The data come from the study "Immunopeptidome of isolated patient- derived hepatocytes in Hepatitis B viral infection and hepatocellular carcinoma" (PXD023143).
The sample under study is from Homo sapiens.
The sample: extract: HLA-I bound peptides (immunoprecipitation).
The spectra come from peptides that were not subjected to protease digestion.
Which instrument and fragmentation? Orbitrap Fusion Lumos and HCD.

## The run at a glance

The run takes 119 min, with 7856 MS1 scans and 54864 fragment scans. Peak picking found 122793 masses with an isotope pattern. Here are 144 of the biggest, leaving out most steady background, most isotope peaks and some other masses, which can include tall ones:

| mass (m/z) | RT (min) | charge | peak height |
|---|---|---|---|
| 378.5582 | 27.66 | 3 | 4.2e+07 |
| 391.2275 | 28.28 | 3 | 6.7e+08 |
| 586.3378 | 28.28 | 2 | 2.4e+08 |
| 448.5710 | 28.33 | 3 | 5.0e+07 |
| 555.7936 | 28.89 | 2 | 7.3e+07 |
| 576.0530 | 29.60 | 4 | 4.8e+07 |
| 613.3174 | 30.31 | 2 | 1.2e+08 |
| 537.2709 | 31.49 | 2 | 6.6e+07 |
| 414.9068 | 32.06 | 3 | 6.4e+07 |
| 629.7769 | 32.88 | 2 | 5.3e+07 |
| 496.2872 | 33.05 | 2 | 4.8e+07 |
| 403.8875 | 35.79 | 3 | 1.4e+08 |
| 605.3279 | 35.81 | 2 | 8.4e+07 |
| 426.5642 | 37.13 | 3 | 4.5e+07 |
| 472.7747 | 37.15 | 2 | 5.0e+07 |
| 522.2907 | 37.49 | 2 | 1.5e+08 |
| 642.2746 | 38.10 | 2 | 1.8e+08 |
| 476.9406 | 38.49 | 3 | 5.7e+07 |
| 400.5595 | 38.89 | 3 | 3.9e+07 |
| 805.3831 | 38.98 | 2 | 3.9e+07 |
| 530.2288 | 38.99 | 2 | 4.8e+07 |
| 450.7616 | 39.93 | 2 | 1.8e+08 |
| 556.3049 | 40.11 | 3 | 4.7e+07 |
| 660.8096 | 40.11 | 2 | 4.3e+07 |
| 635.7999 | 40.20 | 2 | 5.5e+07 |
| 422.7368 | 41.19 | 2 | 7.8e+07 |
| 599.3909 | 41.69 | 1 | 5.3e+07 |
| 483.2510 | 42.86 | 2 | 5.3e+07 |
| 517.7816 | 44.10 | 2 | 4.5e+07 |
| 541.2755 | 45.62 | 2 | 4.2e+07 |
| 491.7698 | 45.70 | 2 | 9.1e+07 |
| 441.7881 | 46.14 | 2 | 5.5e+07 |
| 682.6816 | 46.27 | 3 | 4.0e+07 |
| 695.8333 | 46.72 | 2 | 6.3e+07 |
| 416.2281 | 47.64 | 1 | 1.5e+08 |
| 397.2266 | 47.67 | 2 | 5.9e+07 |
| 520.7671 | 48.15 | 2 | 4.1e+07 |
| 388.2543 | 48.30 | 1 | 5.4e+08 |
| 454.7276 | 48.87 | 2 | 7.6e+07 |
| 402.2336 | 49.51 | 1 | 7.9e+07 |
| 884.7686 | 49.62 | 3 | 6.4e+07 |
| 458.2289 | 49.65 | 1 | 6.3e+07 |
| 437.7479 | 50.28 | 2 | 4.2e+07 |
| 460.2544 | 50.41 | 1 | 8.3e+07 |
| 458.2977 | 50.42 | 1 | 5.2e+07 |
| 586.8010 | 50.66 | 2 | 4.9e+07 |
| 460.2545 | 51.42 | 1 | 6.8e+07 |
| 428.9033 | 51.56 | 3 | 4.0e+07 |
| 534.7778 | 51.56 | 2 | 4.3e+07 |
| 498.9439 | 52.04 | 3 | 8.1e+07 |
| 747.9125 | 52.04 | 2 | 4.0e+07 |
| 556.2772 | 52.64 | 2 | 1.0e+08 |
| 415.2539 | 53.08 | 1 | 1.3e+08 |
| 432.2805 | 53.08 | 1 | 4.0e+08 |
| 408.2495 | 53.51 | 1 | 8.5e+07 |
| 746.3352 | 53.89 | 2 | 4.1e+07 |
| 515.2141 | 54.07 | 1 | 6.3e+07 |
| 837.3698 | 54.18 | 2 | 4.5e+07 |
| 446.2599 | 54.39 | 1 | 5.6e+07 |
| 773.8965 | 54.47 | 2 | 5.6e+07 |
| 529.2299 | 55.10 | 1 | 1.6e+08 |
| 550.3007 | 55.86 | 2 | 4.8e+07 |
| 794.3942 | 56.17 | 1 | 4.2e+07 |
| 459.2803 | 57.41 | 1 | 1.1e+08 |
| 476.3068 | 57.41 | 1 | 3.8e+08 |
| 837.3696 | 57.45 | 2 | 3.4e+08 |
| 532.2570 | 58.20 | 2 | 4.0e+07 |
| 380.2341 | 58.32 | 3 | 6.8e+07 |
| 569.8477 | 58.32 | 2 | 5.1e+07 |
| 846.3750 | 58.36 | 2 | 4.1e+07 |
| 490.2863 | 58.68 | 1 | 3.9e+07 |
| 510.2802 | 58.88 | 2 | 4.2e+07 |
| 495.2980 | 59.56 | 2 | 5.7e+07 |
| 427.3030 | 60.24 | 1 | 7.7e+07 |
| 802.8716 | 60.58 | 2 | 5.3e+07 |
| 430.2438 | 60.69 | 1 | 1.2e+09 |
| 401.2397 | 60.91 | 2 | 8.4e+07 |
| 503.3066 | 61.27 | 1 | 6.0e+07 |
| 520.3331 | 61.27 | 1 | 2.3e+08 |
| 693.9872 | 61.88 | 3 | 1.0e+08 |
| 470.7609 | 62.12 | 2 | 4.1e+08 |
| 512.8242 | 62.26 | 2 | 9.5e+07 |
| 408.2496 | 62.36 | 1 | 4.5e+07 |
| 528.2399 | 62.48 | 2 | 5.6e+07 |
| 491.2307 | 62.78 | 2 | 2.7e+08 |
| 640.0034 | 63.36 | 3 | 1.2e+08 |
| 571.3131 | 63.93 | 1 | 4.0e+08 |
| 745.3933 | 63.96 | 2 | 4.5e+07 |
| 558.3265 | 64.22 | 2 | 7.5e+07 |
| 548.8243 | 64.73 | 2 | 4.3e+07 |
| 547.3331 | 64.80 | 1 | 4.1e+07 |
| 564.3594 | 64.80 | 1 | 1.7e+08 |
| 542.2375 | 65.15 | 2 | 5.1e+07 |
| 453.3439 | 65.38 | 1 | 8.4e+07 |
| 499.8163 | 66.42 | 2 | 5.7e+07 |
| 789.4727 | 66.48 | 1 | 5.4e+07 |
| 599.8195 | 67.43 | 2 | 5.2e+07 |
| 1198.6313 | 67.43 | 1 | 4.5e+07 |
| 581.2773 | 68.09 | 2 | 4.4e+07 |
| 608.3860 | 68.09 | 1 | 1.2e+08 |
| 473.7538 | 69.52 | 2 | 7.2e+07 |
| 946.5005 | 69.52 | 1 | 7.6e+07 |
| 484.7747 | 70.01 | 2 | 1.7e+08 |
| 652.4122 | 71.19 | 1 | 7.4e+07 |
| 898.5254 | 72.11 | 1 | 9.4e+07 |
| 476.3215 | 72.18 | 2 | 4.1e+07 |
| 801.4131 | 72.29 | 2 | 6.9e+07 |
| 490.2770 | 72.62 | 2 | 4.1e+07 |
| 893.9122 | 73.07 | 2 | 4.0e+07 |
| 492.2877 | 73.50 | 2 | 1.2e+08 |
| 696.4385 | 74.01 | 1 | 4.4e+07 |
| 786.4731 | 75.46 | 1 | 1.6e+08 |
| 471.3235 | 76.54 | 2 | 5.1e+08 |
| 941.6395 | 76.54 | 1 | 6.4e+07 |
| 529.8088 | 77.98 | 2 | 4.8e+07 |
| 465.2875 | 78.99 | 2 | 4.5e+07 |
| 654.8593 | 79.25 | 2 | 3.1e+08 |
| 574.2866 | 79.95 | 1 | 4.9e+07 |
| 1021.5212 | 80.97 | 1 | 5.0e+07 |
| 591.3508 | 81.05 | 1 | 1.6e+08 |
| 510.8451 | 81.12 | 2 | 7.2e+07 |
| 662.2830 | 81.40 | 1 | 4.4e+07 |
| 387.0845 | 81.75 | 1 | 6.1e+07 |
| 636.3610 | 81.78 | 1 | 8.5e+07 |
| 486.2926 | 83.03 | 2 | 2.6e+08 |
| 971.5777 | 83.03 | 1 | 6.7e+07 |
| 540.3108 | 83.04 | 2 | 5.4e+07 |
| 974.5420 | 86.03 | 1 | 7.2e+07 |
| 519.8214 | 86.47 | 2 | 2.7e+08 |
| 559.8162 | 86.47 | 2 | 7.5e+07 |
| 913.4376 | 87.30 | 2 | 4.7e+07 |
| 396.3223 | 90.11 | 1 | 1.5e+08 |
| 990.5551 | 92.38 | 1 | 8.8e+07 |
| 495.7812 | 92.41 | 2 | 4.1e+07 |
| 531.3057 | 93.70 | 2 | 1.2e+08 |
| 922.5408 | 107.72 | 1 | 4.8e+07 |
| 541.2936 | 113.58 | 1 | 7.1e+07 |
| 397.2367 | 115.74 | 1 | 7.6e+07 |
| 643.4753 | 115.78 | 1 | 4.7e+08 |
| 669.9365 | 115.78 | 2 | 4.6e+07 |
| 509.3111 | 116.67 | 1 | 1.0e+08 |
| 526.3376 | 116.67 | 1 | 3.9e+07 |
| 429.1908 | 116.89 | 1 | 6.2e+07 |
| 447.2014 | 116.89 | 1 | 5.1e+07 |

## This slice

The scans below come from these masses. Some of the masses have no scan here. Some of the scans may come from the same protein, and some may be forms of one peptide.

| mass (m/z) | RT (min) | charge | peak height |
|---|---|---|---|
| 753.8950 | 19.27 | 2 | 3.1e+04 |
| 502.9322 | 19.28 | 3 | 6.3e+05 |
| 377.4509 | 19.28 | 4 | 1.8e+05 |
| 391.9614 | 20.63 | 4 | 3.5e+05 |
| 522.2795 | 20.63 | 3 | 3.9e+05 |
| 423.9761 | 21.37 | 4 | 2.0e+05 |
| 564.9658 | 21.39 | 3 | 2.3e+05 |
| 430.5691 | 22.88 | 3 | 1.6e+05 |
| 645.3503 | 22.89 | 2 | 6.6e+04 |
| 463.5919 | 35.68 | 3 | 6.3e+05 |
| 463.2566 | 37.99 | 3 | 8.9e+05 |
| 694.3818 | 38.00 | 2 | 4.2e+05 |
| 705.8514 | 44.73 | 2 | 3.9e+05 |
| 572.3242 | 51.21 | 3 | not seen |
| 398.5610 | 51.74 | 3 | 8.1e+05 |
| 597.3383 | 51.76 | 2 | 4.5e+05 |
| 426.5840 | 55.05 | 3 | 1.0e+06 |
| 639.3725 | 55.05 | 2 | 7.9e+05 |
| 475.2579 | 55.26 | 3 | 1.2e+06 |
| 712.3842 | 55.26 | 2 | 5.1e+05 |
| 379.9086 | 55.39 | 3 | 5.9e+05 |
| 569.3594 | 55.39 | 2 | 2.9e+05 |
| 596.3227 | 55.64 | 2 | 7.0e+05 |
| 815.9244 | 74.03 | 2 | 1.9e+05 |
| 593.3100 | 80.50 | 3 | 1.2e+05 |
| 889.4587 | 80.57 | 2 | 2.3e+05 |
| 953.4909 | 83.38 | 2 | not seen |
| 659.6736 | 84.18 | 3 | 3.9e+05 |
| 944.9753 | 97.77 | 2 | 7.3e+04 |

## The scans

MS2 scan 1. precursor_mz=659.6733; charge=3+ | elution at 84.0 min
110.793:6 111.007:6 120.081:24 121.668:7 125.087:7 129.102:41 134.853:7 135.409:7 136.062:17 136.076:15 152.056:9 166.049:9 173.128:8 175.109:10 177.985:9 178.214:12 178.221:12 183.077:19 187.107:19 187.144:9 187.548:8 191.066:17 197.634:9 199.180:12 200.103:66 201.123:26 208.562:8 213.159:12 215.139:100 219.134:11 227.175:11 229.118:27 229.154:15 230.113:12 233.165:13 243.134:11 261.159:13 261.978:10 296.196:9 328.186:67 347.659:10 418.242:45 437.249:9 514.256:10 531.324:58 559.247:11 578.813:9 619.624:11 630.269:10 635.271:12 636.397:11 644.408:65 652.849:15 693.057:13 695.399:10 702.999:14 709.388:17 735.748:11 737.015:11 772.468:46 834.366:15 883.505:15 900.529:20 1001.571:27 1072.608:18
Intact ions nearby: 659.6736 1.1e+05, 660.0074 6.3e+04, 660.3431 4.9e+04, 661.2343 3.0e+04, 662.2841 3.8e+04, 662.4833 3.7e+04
Peak identities:
175.109  y2
418.242  y4
531.324  y5
644.408  y6
772.468  y7
900.529  y8
1001.571  y9
1072.608  y10
200.103  b2
834.366  b8
883.505  y8-NH3
183.077  b2-NH3
120.081  Imm-F
Sequences that fit:
- AQFGSDLDAATQQLLSRGV | 99%
Protein: ATP synthase F(1) complex subunit alpha, mitochondrial (ATP5F1A, P25705)

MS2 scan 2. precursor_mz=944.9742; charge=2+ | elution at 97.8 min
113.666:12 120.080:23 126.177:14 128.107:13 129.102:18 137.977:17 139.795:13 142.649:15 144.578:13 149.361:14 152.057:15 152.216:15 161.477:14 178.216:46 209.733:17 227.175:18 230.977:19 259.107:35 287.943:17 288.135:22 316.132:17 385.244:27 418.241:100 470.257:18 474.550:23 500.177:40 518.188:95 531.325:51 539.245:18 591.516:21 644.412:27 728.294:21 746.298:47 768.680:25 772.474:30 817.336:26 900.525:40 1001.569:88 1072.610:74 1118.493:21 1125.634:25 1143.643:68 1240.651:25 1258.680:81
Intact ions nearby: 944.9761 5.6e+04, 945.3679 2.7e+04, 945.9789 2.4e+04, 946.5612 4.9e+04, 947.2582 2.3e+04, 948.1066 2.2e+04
Compared with scan 1, the neutral mass is about 88.06 Da lighter. Shared peaks include scan 1's y4, y5, y6, y7, y8, y9 and y10. Shifted by that mass: scan 1's b8 to 746.298 (b7 here).
Peak identities:
418.241  y4
531.325  y5
644.412  y6
772.474  y7
900.525  y8
1001.569  y9
1072.610  y10
1143.643  y11
1258.680  y12
259.107  b2
316.132  b3
518.188  b5
746.298  b7
817.336  b8
1125.634  y11-H2O
1240.651  y12-H2O
500.177  b5-H2O
728.294  b7-H2O
288.135  a3
227.175  internal LL
120.080  Imm-F
Sequences that fit:
- [-17.0265]-QFGSDLDAATQQLLSRGV | 99%
Protein: ATP synthase F(1) complex subunit alpha, mitochondrial (ATP5F1A, P25705)

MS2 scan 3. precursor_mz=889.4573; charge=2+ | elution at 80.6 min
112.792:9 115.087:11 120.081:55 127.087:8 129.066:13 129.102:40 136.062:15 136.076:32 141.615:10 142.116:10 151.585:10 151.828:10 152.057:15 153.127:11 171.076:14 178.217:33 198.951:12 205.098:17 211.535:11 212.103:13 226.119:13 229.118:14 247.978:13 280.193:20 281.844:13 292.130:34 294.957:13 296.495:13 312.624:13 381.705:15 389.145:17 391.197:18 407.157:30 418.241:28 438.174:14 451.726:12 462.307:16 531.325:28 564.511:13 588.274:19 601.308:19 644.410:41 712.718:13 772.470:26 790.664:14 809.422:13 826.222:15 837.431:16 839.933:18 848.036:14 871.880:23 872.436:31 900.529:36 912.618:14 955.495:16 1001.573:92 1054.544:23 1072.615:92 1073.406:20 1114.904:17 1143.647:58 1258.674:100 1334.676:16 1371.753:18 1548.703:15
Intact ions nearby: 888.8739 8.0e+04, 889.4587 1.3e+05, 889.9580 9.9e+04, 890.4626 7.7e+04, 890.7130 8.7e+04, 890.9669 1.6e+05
Relative to scan 1, the neutral mass is about 199.10 Da lighter. The peaks in common include scan 1's y4, y5, y6, y7, y8, y9 and y10.
Peak identities:
418.241  y4
531.325  y5
644.410  y6
772.470  y7
900.529  y8
1001.573  y9
1072.615  y10
1143.647  y11
1258.674  y12
1371.753  y13
205.098  b2
292.130  b3
407.157  b4
389.145  b4-H2O
229.118  internal DL
120.081  Imm-F
Sequences that fit:
- FGSDLDAATQQLLSRGV | 99%
Protein: ATP synthase F(1) complex subunit alpha, mitochondrial (ATP5F1A, P25705)

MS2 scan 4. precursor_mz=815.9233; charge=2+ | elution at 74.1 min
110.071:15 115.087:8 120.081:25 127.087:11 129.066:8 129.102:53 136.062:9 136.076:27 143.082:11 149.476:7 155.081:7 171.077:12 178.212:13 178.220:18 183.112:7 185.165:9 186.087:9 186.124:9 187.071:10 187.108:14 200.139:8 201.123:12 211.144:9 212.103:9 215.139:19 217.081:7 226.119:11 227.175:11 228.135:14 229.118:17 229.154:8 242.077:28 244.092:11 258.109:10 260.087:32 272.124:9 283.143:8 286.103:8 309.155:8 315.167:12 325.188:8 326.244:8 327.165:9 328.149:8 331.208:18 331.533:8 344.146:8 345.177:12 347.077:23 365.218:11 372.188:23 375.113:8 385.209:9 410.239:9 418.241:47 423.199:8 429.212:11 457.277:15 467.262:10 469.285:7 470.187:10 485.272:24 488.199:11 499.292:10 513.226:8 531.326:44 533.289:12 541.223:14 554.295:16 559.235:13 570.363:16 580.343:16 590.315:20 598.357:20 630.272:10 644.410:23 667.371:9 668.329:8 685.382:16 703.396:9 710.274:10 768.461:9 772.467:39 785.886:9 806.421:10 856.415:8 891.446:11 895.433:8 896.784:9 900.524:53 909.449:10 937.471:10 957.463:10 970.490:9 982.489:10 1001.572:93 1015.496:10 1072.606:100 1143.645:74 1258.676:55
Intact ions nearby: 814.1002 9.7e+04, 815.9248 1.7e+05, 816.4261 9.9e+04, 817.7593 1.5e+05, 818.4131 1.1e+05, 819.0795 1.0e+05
Relative to scan 3, this peptide measures about 147.07 Da lighter. Recurring here: that scan's y5, y6, y7, y8, y9, y10, y11 and y12. Shifted by that mass: scan 3's b4 to 260.087 (b3 here).
Peak identities:
331.208  y3
418.241  y4
531.326  y5
644.410  y6
772.467  y7
900.524  y8
1001.572  y9
1072.606  y10
1143.645  y11
1258.676  y12
260.087  b3
488.199  b5
559.235  b6
630.272  b7
242.077  b3-H2O
470.187  b5-H2O
541.223  b6-H2O
115.087  internal AA-CO
143.082  internal AA
183.112  internal LS-H2O
187.071  internal DA
201.123  internal LS
227.175  internal LL
229.118  internal DL
258.109  internal DAA
344.146  internal DLD
372.188  internal AATQ
429.212  internal ATQQ
Sequences that fit:
- GSDLDAATQQLLSRGV | 99%
Protein: ATP synthase F(1) complex subunit alpha, mitochondrial (ATP5F1A, P25705)

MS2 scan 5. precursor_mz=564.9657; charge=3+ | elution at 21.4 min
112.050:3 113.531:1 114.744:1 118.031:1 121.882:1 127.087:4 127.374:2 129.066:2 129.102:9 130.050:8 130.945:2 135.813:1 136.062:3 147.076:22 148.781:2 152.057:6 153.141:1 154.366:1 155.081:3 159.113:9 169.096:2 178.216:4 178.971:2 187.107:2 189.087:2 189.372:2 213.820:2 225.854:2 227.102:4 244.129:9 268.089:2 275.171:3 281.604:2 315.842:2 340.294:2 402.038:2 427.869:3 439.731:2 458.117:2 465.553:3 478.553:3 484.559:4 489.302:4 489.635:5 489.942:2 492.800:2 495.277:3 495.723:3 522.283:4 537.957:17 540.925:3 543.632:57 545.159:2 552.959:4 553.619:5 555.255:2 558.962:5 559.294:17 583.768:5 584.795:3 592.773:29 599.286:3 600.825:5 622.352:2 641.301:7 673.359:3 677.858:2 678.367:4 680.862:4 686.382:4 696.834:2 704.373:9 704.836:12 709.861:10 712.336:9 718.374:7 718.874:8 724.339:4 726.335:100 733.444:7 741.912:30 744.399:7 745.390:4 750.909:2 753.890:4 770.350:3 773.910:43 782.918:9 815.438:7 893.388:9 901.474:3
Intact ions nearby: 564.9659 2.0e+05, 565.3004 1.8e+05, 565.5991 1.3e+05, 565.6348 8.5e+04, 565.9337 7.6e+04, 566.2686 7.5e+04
Peak identities:
147.076  y1
275.171  y2
439.731  y7++
753.890  y14++
187.107  b2
673.359  b7
744.399  b8
815.438  b9
600.825  b12++
709.861  b14++
773.910  b15++
129.066  y1-H2O
130.050  y1-NH3
169.096  b2-H2O
159.113  a2
543.632  precursor-CH4SO+++
558.962  precursor-H2O+++
559.294  precursor-NH3+++
244.129  internal VGS
Sequences that fit:
- SVSRVGSAAQTRAM[+15.9949]KQ | 90%
Protein: ATP synthase F(1) complex subunit alpha, mitochondrial (ATP5F1A, P25705)

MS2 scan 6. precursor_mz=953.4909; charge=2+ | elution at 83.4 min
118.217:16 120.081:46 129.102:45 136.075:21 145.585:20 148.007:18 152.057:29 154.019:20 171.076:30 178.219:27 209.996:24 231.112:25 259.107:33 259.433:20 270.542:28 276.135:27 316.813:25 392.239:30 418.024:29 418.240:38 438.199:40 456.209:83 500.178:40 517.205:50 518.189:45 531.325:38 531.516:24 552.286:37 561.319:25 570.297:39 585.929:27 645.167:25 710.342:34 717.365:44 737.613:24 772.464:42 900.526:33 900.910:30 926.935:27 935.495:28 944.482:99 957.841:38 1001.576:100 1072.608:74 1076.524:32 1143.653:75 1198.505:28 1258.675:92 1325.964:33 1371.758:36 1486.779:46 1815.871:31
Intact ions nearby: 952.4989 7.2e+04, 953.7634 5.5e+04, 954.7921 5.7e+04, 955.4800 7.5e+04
Relative to scan 2, the neutral mass is about 17.03 Da heavier. The peaks in common include that scan's y4, y5, y7, y8, y9, y10, y11 and y12. Moved by the same mass: scan 2's b2 to 276.135.
Peak identities:
418.240  y4
531.325  y5
772.464  y7
900.526  y8
1001.576  y9
1072.608  y10
1143.653  y11
1258.675  y12
1371.758  y13
1486.779  y14
276.135  b2
259.107  b2-NH3
517.205  b5-H2O
518.189  b5-NH3
944.482  precursor-H2O++
120.081  Imm-F
Sequences that fit:
- QFGSDLDAATQQLLSRGV | 99%
Protein: ATP synthase F(1) complex subunit alpha, mitochondrial (ATP5F1A, P25705)

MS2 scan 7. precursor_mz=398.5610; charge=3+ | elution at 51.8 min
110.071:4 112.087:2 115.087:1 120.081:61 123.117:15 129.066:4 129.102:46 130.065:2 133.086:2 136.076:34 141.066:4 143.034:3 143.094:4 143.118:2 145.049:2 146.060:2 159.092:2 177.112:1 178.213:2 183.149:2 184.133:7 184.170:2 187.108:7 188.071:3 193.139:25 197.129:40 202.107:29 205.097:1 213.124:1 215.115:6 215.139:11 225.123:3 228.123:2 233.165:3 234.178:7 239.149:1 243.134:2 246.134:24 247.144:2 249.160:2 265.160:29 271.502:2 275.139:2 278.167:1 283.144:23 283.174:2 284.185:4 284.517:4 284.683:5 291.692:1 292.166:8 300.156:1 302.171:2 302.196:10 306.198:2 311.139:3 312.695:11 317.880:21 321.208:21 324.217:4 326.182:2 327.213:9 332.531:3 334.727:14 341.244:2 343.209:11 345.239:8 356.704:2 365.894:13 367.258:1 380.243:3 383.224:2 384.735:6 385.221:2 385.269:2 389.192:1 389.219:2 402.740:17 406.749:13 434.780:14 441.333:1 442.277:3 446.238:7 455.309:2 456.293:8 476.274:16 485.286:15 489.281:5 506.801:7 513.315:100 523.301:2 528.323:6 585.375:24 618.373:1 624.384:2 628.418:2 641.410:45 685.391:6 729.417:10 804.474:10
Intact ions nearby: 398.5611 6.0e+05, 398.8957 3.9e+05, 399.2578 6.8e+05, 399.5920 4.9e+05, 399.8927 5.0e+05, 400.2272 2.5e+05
Peak identities:
187.108  y2
343.209  y3
456.293  y4
513.315  y5
641.410  y6
321.208  y6++
804.474  y7
402.740  y7++
476.274  y8++
243.134  b2
326.182  y3-NH3
624.384  y6-NH3
312.695  y6-NH3++
225.123  b2-H2O
215.139  a2
327.213  internal GIR
455.309  internal KGIR
112.087  Imm-R-NH3
120.081  Imm-F
136.076  Imm-Y
Sequences that fit:
- ELFYKGIRPA | 99%
Protein: ATP synthase F(1) complex subunit alpha, mitochondrial (ATP5F1A, P25705)

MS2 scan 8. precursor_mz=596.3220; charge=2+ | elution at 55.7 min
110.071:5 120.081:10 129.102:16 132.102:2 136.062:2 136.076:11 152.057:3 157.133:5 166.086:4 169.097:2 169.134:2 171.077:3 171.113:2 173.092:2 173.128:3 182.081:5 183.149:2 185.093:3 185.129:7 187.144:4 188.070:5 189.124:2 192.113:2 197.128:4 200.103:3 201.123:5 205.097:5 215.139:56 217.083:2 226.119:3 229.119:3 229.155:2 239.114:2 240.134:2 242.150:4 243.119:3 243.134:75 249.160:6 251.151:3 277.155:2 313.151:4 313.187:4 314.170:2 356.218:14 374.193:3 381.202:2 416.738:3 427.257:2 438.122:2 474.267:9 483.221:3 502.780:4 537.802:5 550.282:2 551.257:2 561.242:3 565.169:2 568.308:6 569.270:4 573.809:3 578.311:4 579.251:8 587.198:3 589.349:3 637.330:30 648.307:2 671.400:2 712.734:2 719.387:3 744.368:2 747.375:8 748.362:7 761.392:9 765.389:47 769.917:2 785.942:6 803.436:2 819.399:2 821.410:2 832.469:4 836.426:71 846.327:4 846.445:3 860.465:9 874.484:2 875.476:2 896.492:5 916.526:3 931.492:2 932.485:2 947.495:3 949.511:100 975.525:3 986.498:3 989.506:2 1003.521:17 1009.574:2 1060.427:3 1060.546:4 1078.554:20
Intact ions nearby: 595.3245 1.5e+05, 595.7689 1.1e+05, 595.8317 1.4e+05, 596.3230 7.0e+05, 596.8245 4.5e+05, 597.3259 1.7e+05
Peak identities:
189.124  y2
474.267  y4
637.330  y5
765.389  y6
836.426  y7
949.511  y8
1078.554  y9
243.134  b2
356.218  b3
427.257  b4
874.484  b7
1003.521  b8
171.113  y2-H2O
747.375  y6-H2O
748.362  y6-NH3
374.193  y6-H2O++
819.399  y7-NH3
931.492  y8-H2O
932.485  y8-NH3
1060.546  y9-H2O
986.498  b8-NH3
215.139  a2
975.525  a8
157.133  internal LA-CO
185.129  internal LA
200.103  internal AQ
201.123  internal EV-CO
229.119  internal EV
313.187  internal LAQ
314.170  internal ELA
136.076  Imm-Y
Sequences that fit:
- LELAQYREVA | 99%
Protein: ATP synthase F(1) complex subunit alpha, mitochondrial (ATP5F1A, P25705)

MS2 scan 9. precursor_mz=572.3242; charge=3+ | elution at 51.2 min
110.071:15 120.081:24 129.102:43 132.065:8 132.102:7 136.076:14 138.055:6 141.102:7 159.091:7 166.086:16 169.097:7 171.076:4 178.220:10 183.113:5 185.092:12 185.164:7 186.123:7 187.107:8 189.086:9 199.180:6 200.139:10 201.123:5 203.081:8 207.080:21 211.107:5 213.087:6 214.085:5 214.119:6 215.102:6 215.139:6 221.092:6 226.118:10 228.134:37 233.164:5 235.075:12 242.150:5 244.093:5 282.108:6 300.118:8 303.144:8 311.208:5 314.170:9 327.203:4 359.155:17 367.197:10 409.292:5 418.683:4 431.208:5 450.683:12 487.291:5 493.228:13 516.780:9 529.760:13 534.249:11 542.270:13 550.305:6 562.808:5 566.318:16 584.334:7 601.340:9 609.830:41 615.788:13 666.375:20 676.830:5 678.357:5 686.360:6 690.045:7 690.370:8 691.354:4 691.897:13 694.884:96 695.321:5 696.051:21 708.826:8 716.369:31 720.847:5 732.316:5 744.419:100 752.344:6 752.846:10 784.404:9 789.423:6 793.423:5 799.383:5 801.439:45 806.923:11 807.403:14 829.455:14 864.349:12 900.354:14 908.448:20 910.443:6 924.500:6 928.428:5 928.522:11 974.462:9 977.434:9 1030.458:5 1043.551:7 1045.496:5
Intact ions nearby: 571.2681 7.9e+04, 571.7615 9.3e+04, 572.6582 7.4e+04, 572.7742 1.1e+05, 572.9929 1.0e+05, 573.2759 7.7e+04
Peak identities:
789.423  y8
516.780  y10++
566.318  y11++
609.830  y12++
666.375  y13++
694.884  y14++
744.419  y15++
801.439  y16++
228.134  b2
327.203  b3
584.334  b6
211.107  b2-NH3
367.197  b4-NH3
200.139  a2
Sequences that fit:
- INVGLSVSRVGSAAQTR | 99%
Protein: ATP synthase F(1) complex subunit alpha, mitochondrial (ATP5F1A, P25705)

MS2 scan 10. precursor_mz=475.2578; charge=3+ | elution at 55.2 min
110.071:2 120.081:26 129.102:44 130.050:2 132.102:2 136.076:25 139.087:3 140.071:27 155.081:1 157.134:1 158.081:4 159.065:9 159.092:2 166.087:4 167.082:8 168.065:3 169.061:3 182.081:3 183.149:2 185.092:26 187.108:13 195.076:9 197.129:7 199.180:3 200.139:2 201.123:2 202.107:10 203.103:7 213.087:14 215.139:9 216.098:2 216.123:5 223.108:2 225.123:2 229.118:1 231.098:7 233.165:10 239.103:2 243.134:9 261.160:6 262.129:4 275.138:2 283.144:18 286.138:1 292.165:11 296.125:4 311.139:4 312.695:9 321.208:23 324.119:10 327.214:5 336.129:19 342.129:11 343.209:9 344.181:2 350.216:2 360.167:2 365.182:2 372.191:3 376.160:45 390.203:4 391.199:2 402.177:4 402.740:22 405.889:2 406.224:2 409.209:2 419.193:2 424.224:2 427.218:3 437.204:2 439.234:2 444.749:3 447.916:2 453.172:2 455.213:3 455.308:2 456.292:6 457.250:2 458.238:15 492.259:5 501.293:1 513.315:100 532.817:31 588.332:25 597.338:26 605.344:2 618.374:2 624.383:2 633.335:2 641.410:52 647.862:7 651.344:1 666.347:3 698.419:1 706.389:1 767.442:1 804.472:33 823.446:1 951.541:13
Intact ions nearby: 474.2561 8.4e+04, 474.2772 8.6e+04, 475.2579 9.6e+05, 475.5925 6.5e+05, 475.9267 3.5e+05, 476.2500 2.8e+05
Relative to scan 7, the neutral mass is about 230.09 Da heavier. Recurring here: scan 7's y2, y3, y4, y5, y6, y6++, y7 and y7++.
Peak identities:
187.108  y2
343.209  y3
456.292  y4
513.315  y5
641.410  y6
321.208  y6++
804.472  y7
402.740  y7++
951.541  y8
532.817  y9++
597.338  y10++
647.862  y11++
231.098  b2
624.383  y6-NH3
312.695  y6-NH3++
588.332  y10-H2O++
213.087  b2-H2O
342.129  b3-H2O
455.213  b4-H2O
203.103  a2
215.139  internal EL-CO
225.123  internal EL-H2O
233.165  internal LF-CO
243.134  internal EL
261.160  internal LF
283.144  internal FY-CO
292.165  internal YK
311.139  internal FY
327.214  internal GIR
344.181  internal TEL
372.191  internal ELF-H2O
390.203  internal ELF
424.224  internal LFY
439.234  internal FYK
455.308  internal KGIR
120.081  Imm-F
136.076  Imm-Y
Sequences that fit:
- ETELFYKGIRPA | 99%
Protein: ATP synthase F(1) complex subunit alpha, mitochondrial (ATP5F1A, P25705)

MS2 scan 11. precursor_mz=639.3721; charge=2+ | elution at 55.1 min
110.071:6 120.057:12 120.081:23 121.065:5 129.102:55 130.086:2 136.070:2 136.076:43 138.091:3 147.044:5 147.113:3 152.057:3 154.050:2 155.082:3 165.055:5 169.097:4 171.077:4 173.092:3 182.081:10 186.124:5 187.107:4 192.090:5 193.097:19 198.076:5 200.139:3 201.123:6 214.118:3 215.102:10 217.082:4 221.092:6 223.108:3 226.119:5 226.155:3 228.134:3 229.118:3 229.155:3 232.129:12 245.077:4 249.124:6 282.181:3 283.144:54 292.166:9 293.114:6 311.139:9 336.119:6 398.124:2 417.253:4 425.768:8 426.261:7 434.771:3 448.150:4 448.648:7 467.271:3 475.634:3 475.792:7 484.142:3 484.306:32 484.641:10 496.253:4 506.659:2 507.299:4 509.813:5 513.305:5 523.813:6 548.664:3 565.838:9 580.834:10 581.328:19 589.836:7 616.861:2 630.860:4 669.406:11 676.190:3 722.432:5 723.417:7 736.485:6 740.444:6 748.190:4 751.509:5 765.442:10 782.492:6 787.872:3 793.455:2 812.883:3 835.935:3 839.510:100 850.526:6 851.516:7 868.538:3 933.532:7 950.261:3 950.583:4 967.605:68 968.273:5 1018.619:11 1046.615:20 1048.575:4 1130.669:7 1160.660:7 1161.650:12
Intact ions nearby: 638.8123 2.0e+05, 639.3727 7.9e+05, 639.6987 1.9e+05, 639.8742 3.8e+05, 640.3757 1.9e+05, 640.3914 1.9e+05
Peak identities:
232.129  y2
513.305  y5
669.406  y6
782.492  y7
839.510  y8
967.605  y9
484.306  y9++
1130.669  y10
565.838  y10++
311.139  b2
496.253  b4
765.442  b6
933.532  b8
467.271  b8++
1046.615  b9
523.813  b9++
1160.660  b10
580.834  b10++
214.118  y2-H2O
215.102  y2-NH3
950.583  y9-NH3
475.792  y9-NH3++
283.144  a2
1018.619  a9
630.860  precursor-NH3++
169.097  internal PA
186.124  internal KG
200.139  internal IN-CO
228.134  internal IN
282.181  internal PAI
292.166  internal YK
120.081  Imm-F
136.076  Imm-Y
Sequences that fit:
- FYKGIRPAINV | 99%
Protein: ATP synthase F(1) complex subunit alpha, mitochondrial (ATP5F1A, P25705)

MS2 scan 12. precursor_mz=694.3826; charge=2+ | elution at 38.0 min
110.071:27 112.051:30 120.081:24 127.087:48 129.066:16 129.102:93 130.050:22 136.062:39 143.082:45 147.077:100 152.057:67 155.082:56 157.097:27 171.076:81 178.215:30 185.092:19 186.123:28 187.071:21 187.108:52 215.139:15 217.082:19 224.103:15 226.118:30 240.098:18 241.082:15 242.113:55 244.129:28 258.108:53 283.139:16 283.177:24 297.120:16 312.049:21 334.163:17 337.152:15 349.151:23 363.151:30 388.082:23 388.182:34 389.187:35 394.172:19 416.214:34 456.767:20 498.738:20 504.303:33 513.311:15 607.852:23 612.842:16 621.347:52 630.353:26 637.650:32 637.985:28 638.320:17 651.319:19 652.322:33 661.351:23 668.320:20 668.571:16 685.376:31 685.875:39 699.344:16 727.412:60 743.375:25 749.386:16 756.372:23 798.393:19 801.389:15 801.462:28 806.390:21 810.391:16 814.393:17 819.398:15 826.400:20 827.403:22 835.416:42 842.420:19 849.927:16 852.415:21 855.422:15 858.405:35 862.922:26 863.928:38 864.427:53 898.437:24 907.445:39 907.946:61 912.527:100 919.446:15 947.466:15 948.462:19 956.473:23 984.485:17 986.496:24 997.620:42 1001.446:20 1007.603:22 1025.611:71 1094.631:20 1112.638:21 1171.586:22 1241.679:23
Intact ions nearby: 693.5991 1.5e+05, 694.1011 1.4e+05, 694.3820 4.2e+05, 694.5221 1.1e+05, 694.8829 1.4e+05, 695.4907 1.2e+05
Peak identities:
147.077  y1
363.151  y3
661.351  y6
727.412  b7
912.527  b9
456.767  b9++
1025.611  b10
513.311  b10++
1112.638  b11
1241.679  b12
621.347  b12++
129.066  y1-H2O
130.050  y1-NH3
258.108  y2-H2O
986.496  y9-NH3
1007.603  b10-H2O
504.303  b10-H2O++
1094.631  b11-H2O
997.620  a10
685.376  precursor-H2O++
685.875  precursor-NH3++
Sequences that fit:
- LGTIRADGKISEQ | 90%
Protein: ATP synthase F(1) complex subunit alpha, mitochondrial (ATP5F1A, P25705)

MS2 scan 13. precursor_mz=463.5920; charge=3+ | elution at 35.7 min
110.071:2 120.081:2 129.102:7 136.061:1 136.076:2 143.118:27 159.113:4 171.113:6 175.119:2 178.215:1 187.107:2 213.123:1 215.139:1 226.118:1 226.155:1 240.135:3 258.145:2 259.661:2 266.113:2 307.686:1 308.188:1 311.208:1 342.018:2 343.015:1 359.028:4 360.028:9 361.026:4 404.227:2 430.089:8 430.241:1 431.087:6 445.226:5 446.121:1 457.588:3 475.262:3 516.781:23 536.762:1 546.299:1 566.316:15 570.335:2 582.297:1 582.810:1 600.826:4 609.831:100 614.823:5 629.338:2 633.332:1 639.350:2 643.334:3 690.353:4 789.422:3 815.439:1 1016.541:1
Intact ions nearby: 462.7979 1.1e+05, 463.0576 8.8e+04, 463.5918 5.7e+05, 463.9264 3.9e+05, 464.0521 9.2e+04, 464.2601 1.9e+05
Relative to scan 9, this peptide measures about 326.20 Da lighter. Recurring here: scan 9's y8, y10++, y11++ and y12++. Shifted by that mass: scan 9's b6 to 258.145 (b3 here).
Peak identities:
175.119  y1
404.227  y3
475.262  y4
546.299  y5
633.332  y6
690.353  y7
789.422  y8
516.781  y10++
566.316  y11++
609.831  y12++
171.113  b2
258.145  b3
600.826  y12-H2O++
240.135  b3-H2O
143.118  a2
457.588  precursor-H2O+++
159.113  internal SV-CO
187.107  internal SV
430.241  internal SVSR
Sequences that fit:
- GLSVSRVGSAAQTR | 99%
Protein: ATP synthase F(1) complex subunit alpha, mitochondrial (ATP5F1A, P25705)

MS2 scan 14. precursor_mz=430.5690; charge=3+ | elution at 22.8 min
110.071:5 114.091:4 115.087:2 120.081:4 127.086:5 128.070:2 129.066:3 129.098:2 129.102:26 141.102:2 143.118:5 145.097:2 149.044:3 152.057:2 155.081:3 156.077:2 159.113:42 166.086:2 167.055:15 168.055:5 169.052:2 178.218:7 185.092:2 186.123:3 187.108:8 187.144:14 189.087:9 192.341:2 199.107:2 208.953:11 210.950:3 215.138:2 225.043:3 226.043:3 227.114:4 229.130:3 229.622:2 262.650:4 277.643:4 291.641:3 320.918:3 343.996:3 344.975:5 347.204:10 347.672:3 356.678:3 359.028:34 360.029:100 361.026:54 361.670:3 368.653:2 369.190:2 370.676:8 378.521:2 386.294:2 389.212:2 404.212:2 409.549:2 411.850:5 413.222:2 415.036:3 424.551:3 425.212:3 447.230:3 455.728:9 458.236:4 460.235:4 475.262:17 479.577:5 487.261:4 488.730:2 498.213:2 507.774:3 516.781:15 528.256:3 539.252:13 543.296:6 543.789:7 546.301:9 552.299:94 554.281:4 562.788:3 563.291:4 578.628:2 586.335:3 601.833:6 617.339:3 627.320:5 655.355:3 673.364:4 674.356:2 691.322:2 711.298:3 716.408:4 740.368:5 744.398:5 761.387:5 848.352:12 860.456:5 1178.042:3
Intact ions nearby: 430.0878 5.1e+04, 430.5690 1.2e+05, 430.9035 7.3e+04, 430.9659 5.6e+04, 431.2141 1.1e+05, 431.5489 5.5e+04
Relative to scan 5, this peptide measures about 403.19 Da lighter. The peaks in common include that scan's b2, b7 and b8. Shifted by that mass, divided by the ion's charge: scan 5's y14++ to 552.299 (y11++ here).
Peak identities:
347.204  y3
475.262  y4
546.301  y5
617.339  y6
761.387  y8
860.456  y9
552.299  y11++
601.833  y12++
187.108  b2
586.335  b6
673.364  b7
744.398  b8
229.130  y2-NH3
458.236  y4-NH3
229.622  y4-NH3++
543.296  y11-H2O++
543.789  y11-NH3++
655.355  b7-H2O
159.113  a2
716.408  a8
Sequences that fit:
- SVSRVGSAAQTRA | 99%
Protein: ATP synthase F(1) complex subunit alpha, mitochondrial (ATP5F1A, P25705)

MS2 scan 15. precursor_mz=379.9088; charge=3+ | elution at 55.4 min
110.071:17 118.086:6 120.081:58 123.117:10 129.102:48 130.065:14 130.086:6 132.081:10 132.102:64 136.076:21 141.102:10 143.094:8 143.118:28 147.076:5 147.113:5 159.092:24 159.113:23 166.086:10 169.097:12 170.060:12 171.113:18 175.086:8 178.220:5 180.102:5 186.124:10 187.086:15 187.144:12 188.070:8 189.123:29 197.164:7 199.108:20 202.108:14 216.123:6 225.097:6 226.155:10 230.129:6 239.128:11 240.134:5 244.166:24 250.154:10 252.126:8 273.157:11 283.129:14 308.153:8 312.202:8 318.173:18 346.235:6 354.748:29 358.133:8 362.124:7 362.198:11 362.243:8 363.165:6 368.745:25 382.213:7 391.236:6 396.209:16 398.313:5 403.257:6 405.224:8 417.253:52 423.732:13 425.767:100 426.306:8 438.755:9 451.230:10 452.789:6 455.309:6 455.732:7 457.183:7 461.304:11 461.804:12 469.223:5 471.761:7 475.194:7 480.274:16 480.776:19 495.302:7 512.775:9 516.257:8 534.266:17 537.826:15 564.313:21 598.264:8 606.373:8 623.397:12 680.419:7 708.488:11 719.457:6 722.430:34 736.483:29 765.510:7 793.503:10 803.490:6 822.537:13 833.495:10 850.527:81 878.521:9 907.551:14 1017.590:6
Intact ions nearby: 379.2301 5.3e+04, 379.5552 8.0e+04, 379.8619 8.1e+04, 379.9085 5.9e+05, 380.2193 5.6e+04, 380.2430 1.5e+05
Peak identities:
132.102  y1
189.123  y2
186.124  b2
455.309  b4
623.397  b6
312.202  b6++
736.483  b7
368.745  b7++
850.527  b8
425.767  b8++
171.113  y2-H2O
169.097  b2-NH3
141.102  b3-H2O++
606.373  b6-NH3
719.457  b7-NH3
833.495  b8-NH3
417.253  b8-NH3++
495.302  b10-NH3++
708.488  a7
Sequences that fit:
- KGIRPAINVGL | 99%
Protein: ATP synthase F(1) complex subunit alpha, mitochondrial (ATP5F1A, P25705)

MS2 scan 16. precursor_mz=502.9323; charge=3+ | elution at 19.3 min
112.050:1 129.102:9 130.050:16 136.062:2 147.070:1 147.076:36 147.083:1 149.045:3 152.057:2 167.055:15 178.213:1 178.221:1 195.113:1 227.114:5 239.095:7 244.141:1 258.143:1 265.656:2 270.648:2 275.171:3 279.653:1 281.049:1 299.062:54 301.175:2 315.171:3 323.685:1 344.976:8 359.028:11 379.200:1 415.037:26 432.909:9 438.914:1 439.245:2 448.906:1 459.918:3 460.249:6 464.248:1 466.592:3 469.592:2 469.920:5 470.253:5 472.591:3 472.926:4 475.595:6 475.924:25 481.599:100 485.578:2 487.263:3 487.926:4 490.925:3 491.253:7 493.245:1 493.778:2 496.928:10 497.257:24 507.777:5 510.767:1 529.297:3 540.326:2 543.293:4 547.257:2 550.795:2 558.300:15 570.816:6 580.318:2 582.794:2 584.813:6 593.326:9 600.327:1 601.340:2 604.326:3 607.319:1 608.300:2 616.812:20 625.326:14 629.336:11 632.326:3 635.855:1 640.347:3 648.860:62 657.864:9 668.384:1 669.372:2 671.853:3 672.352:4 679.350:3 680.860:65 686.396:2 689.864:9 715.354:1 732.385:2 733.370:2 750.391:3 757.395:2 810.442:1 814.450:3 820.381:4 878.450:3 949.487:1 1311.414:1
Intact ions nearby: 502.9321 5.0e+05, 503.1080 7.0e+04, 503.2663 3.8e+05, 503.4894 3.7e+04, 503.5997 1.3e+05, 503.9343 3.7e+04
Relative to scan 5, the neutral mass is about 186.10 Da lighter. The peaks in common include that scan's y1 and y2. Shifted by that mass, divided by the ion's charge: that scan's b7 to 487.263 (b5 here), b8 to 558.300 (b6 here), b9 to 629.336 (b7 here), b12++ to 507.777 (b10++ here), b14++ to 616.812 (b12++ here).
Peak identities:
147.076  y1
275.171  y2
493.245  y4
750.391  y6
878.450  y7
949.487  y8
510.767  y9++
582.794  y11++
632.326  y12++
244.141  b2
487.263  b5
558.300  b6
279.653  b6++
629.336  b7
315.171  b7++
757.395  b8
379.200  b8++
507.777  b10++
543.293  b11++
616.812  b12++
680.860  b13++
130.050  y1-NH3
258.143  y2-NH3
686.396  y6-CH4SO
732.385  y6-H2O
733.370  y6-NH3
814.450  y7-CH4SO
550.795  y11-CH4SO++
600.327  y12-CH4SO++
227.114  b2-NH3
270.648  b6-H2O++
608.300  b12-NH3++
671.853  b13-H2O++
672.352  b13-NH3++
601.340  a7
481.599  precursor-CH4SO+++
496.928  precursor-H2O+++
497.257  precursor-NH3+++
Sequences that fit:
- SRVGSAAQTRAM[+15.9949]KQ | 99%
Protein: ATP synthase F(1) complex subunit alpha, mitochondrial (ATP5F1A, P25705)

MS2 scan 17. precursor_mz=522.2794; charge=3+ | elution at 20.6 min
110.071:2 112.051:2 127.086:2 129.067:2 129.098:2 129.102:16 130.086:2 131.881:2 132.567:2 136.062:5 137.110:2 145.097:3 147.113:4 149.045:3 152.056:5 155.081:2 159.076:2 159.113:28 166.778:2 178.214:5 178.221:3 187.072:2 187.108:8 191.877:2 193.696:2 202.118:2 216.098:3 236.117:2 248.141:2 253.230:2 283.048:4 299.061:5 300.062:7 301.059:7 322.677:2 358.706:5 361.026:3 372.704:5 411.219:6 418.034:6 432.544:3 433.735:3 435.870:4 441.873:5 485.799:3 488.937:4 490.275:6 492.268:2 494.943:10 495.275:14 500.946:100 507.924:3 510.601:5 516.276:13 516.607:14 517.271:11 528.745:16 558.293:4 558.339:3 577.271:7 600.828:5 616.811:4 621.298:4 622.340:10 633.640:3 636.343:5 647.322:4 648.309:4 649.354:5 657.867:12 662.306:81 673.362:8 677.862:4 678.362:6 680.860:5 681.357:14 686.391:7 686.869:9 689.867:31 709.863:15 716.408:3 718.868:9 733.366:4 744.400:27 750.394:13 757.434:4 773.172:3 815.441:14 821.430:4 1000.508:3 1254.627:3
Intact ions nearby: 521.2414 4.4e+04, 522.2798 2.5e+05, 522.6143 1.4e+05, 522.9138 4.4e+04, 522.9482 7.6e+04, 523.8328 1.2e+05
Relative to scan 5, the neutral mass is about 128.06 Da lighter. Recurring here: that scan's b2, b7, b8, b9, b12++ and b14++. Moved by the same mass, divided by the ion's charge: that scan's y2 to 147.113 (y1 here), y14++ to 689.867 (y13++ here).
Peak identities:
147.113  y1
622.340  y5
750.394  y6
821.430  y7
411.219  y7++
689.867  y13++
187.108  b2
673.362  b7
744.400  b8
372.704  b8++
815.441  b9
600.828  b12++
636.343  b13++
709.863  b14++
129.102  y1-H2O
130.086  y1-NH3
558.339  y5-CH4SO
686.391  y6-CH4SO
733.366  y6-NH3
757.434  y7-CH4SO
657.867  y13-CH4SO++
680.860  y13-H2O++
681.357  y13-NH3++
159.113  a2
716.408  a8
500.946  precursor-CH4SO+++
516.276  precursor-H2O+++
516.607  precursor-NH3+++
216.098  internal GSA
Sequences that fit:
- SVSRVGSAAQTRAM[+15.9949]K | 99%
Protein: ATP synthase F(1) complex subunit alpha, mitochondrial (ATP5F1A, P25705)

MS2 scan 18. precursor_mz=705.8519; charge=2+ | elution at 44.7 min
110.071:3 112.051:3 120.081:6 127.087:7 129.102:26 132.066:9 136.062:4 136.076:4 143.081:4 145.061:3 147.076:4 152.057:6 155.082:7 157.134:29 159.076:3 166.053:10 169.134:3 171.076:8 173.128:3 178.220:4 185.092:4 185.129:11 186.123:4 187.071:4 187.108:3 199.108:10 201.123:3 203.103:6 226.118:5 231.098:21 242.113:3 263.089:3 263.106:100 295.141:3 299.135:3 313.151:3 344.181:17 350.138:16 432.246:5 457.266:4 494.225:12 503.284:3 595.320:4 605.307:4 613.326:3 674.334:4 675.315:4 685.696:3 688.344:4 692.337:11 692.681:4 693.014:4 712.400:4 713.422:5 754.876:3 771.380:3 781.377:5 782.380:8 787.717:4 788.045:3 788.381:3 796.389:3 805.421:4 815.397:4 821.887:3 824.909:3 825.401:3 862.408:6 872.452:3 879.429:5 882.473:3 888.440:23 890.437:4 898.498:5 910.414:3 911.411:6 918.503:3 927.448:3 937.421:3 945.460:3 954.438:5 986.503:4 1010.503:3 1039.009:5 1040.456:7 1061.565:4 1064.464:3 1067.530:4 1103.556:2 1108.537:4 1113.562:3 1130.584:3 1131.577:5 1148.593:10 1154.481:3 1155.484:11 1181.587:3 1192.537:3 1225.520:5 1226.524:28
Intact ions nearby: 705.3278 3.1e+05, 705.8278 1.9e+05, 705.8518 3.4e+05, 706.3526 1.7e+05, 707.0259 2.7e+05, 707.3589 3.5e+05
Peak identities:
166.053  y1
263.106  y2
350.138  y3
954.438  y8
231.098  b2
344.181  b3
457.266  b4
713.422  b6
898.498  b8
1061.565  b9
1148.593  b10
199.108  y2-CH4SO
890.437  y8-CH4SO
1130.584  b10-H2O
1131.577  b10-NH3
203.103  a2
136.076  Imm-Y
Sequences that fit:
- TELLKQGQYSPM[+15.9949] | 99%
Protein: ATP synthase F(1) complex subunit alpha, mitochondrial (ATP5F1A, P25705)
Probably co-isolated: AIADEEDYAGEVK/2 at m/z 705.33, with b2 185.129, y4 432.246, y5 503.284, y7 781.377, y8 910.414, y10 1154.481, y11 1225.520

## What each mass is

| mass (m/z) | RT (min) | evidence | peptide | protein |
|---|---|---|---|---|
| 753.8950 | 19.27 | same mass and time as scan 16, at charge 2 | SRVGSAAQTRAM[+15.9949]KQ | ATP5F1A |
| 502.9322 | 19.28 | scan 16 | SRVGSAAQTRAM[+15.9949]KQ | ATP5F1A |
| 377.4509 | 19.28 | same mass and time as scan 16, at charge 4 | SRVGSAAQTRAM[+15.9949]KQ | ATP5F1A |
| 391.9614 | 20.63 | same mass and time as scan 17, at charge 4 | SVSRVGSAAQTRAM[+15.9949]K | ATP5F1A |
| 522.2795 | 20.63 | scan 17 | SVSRVGSAAQTRAM[+15.9949]K | ATP5F1A |
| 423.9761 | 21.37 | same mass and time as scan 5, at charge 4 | SVSRVGSAAQTRAM[+15.9949]KQ | ATP5F1A |
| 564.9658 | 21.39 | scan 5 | SVSRVGSAAQTRAM[+15.9949]KQ | ATP5F1A |
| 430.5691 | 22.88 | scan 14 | SVSRVGSAAQTRA | ATP5F1A |
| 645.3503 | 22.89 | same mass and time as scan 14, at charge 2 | SVSRVGSAAQTRA | ATP5F1A |
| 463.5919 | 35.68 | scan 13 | GLSVSRVGSAAQTR | ATP5F1A |
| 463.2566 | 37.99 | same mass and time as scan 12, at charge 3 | LGTIRADGKISEQ | ATP5F1A |
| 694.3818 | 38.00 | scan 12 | LGTIRADGKISEQ | ATP5F1A |
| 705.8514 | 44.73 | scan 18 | TELLKQGQYSPM[+15.9949] | ATP5F1A |
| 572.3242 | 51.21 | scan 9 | INVGLSVSRVGSAAQTR | ATP5F1A |
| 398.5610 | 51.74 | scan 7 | ELFYKGIRPA | ATP5F1A |
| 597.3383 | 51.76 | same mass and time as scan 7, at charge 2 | ELFYKGIRPA | ATP5F1A |
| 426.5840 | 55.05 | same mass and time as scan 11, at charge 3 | FYKGIRPAINV | ATP5F1A |
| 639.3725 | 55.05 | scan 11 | FYKGIRPAINV | ATP5F1A |
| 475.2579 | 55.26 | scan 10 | ETELFYKGIRPA | ATP5F1A |
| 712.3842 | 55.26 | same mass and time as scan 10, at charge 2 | ETELFYKGIRPA | ATP5F1A |
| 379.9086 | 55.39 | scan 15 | KGIRPAINVGL | ATP5F1A |
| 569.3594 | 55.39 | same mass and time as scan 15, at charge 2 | KGIRPAINVGL | ATP5F1A |
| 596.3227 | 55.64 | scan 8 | LELAQYREVA | ATP5F1A |
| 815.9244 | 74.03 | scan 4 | GSDLDAATQQLLSRGV | ATP5F1A |
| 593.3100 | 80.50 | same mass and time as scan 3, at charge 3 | FGSDLDAATQQLLSRGV | ATP5F1A |
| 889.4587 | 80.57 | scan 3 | FGSDLDAATQQLLSRGV | ATP5F1A |
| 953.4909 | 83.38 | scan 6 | QFGSDLDAATQQLLSRGV | ATP5F1A |
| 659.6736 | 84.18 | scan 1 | AQFGSDLDAATQQLLSRGV | ATP5F1A |
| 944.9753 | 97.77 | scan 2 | [-17.0265]-QFGSDLDAATQQLLSRGV | ATP5F1A |

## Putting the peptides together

- Scans 1, 2, 3, 4, 5, 6, 7, 8, 9, 10, 11, 12, 13, 14, 15, 16, 17 and 18: 17 peptides of ATP synthase F(1) complex subunit alpha, mitochondrial (ATP5F1A, P25705). These scans cover residues 396-428, 435-444, 447-465, 468-479 and 523-535 of its 553 residues.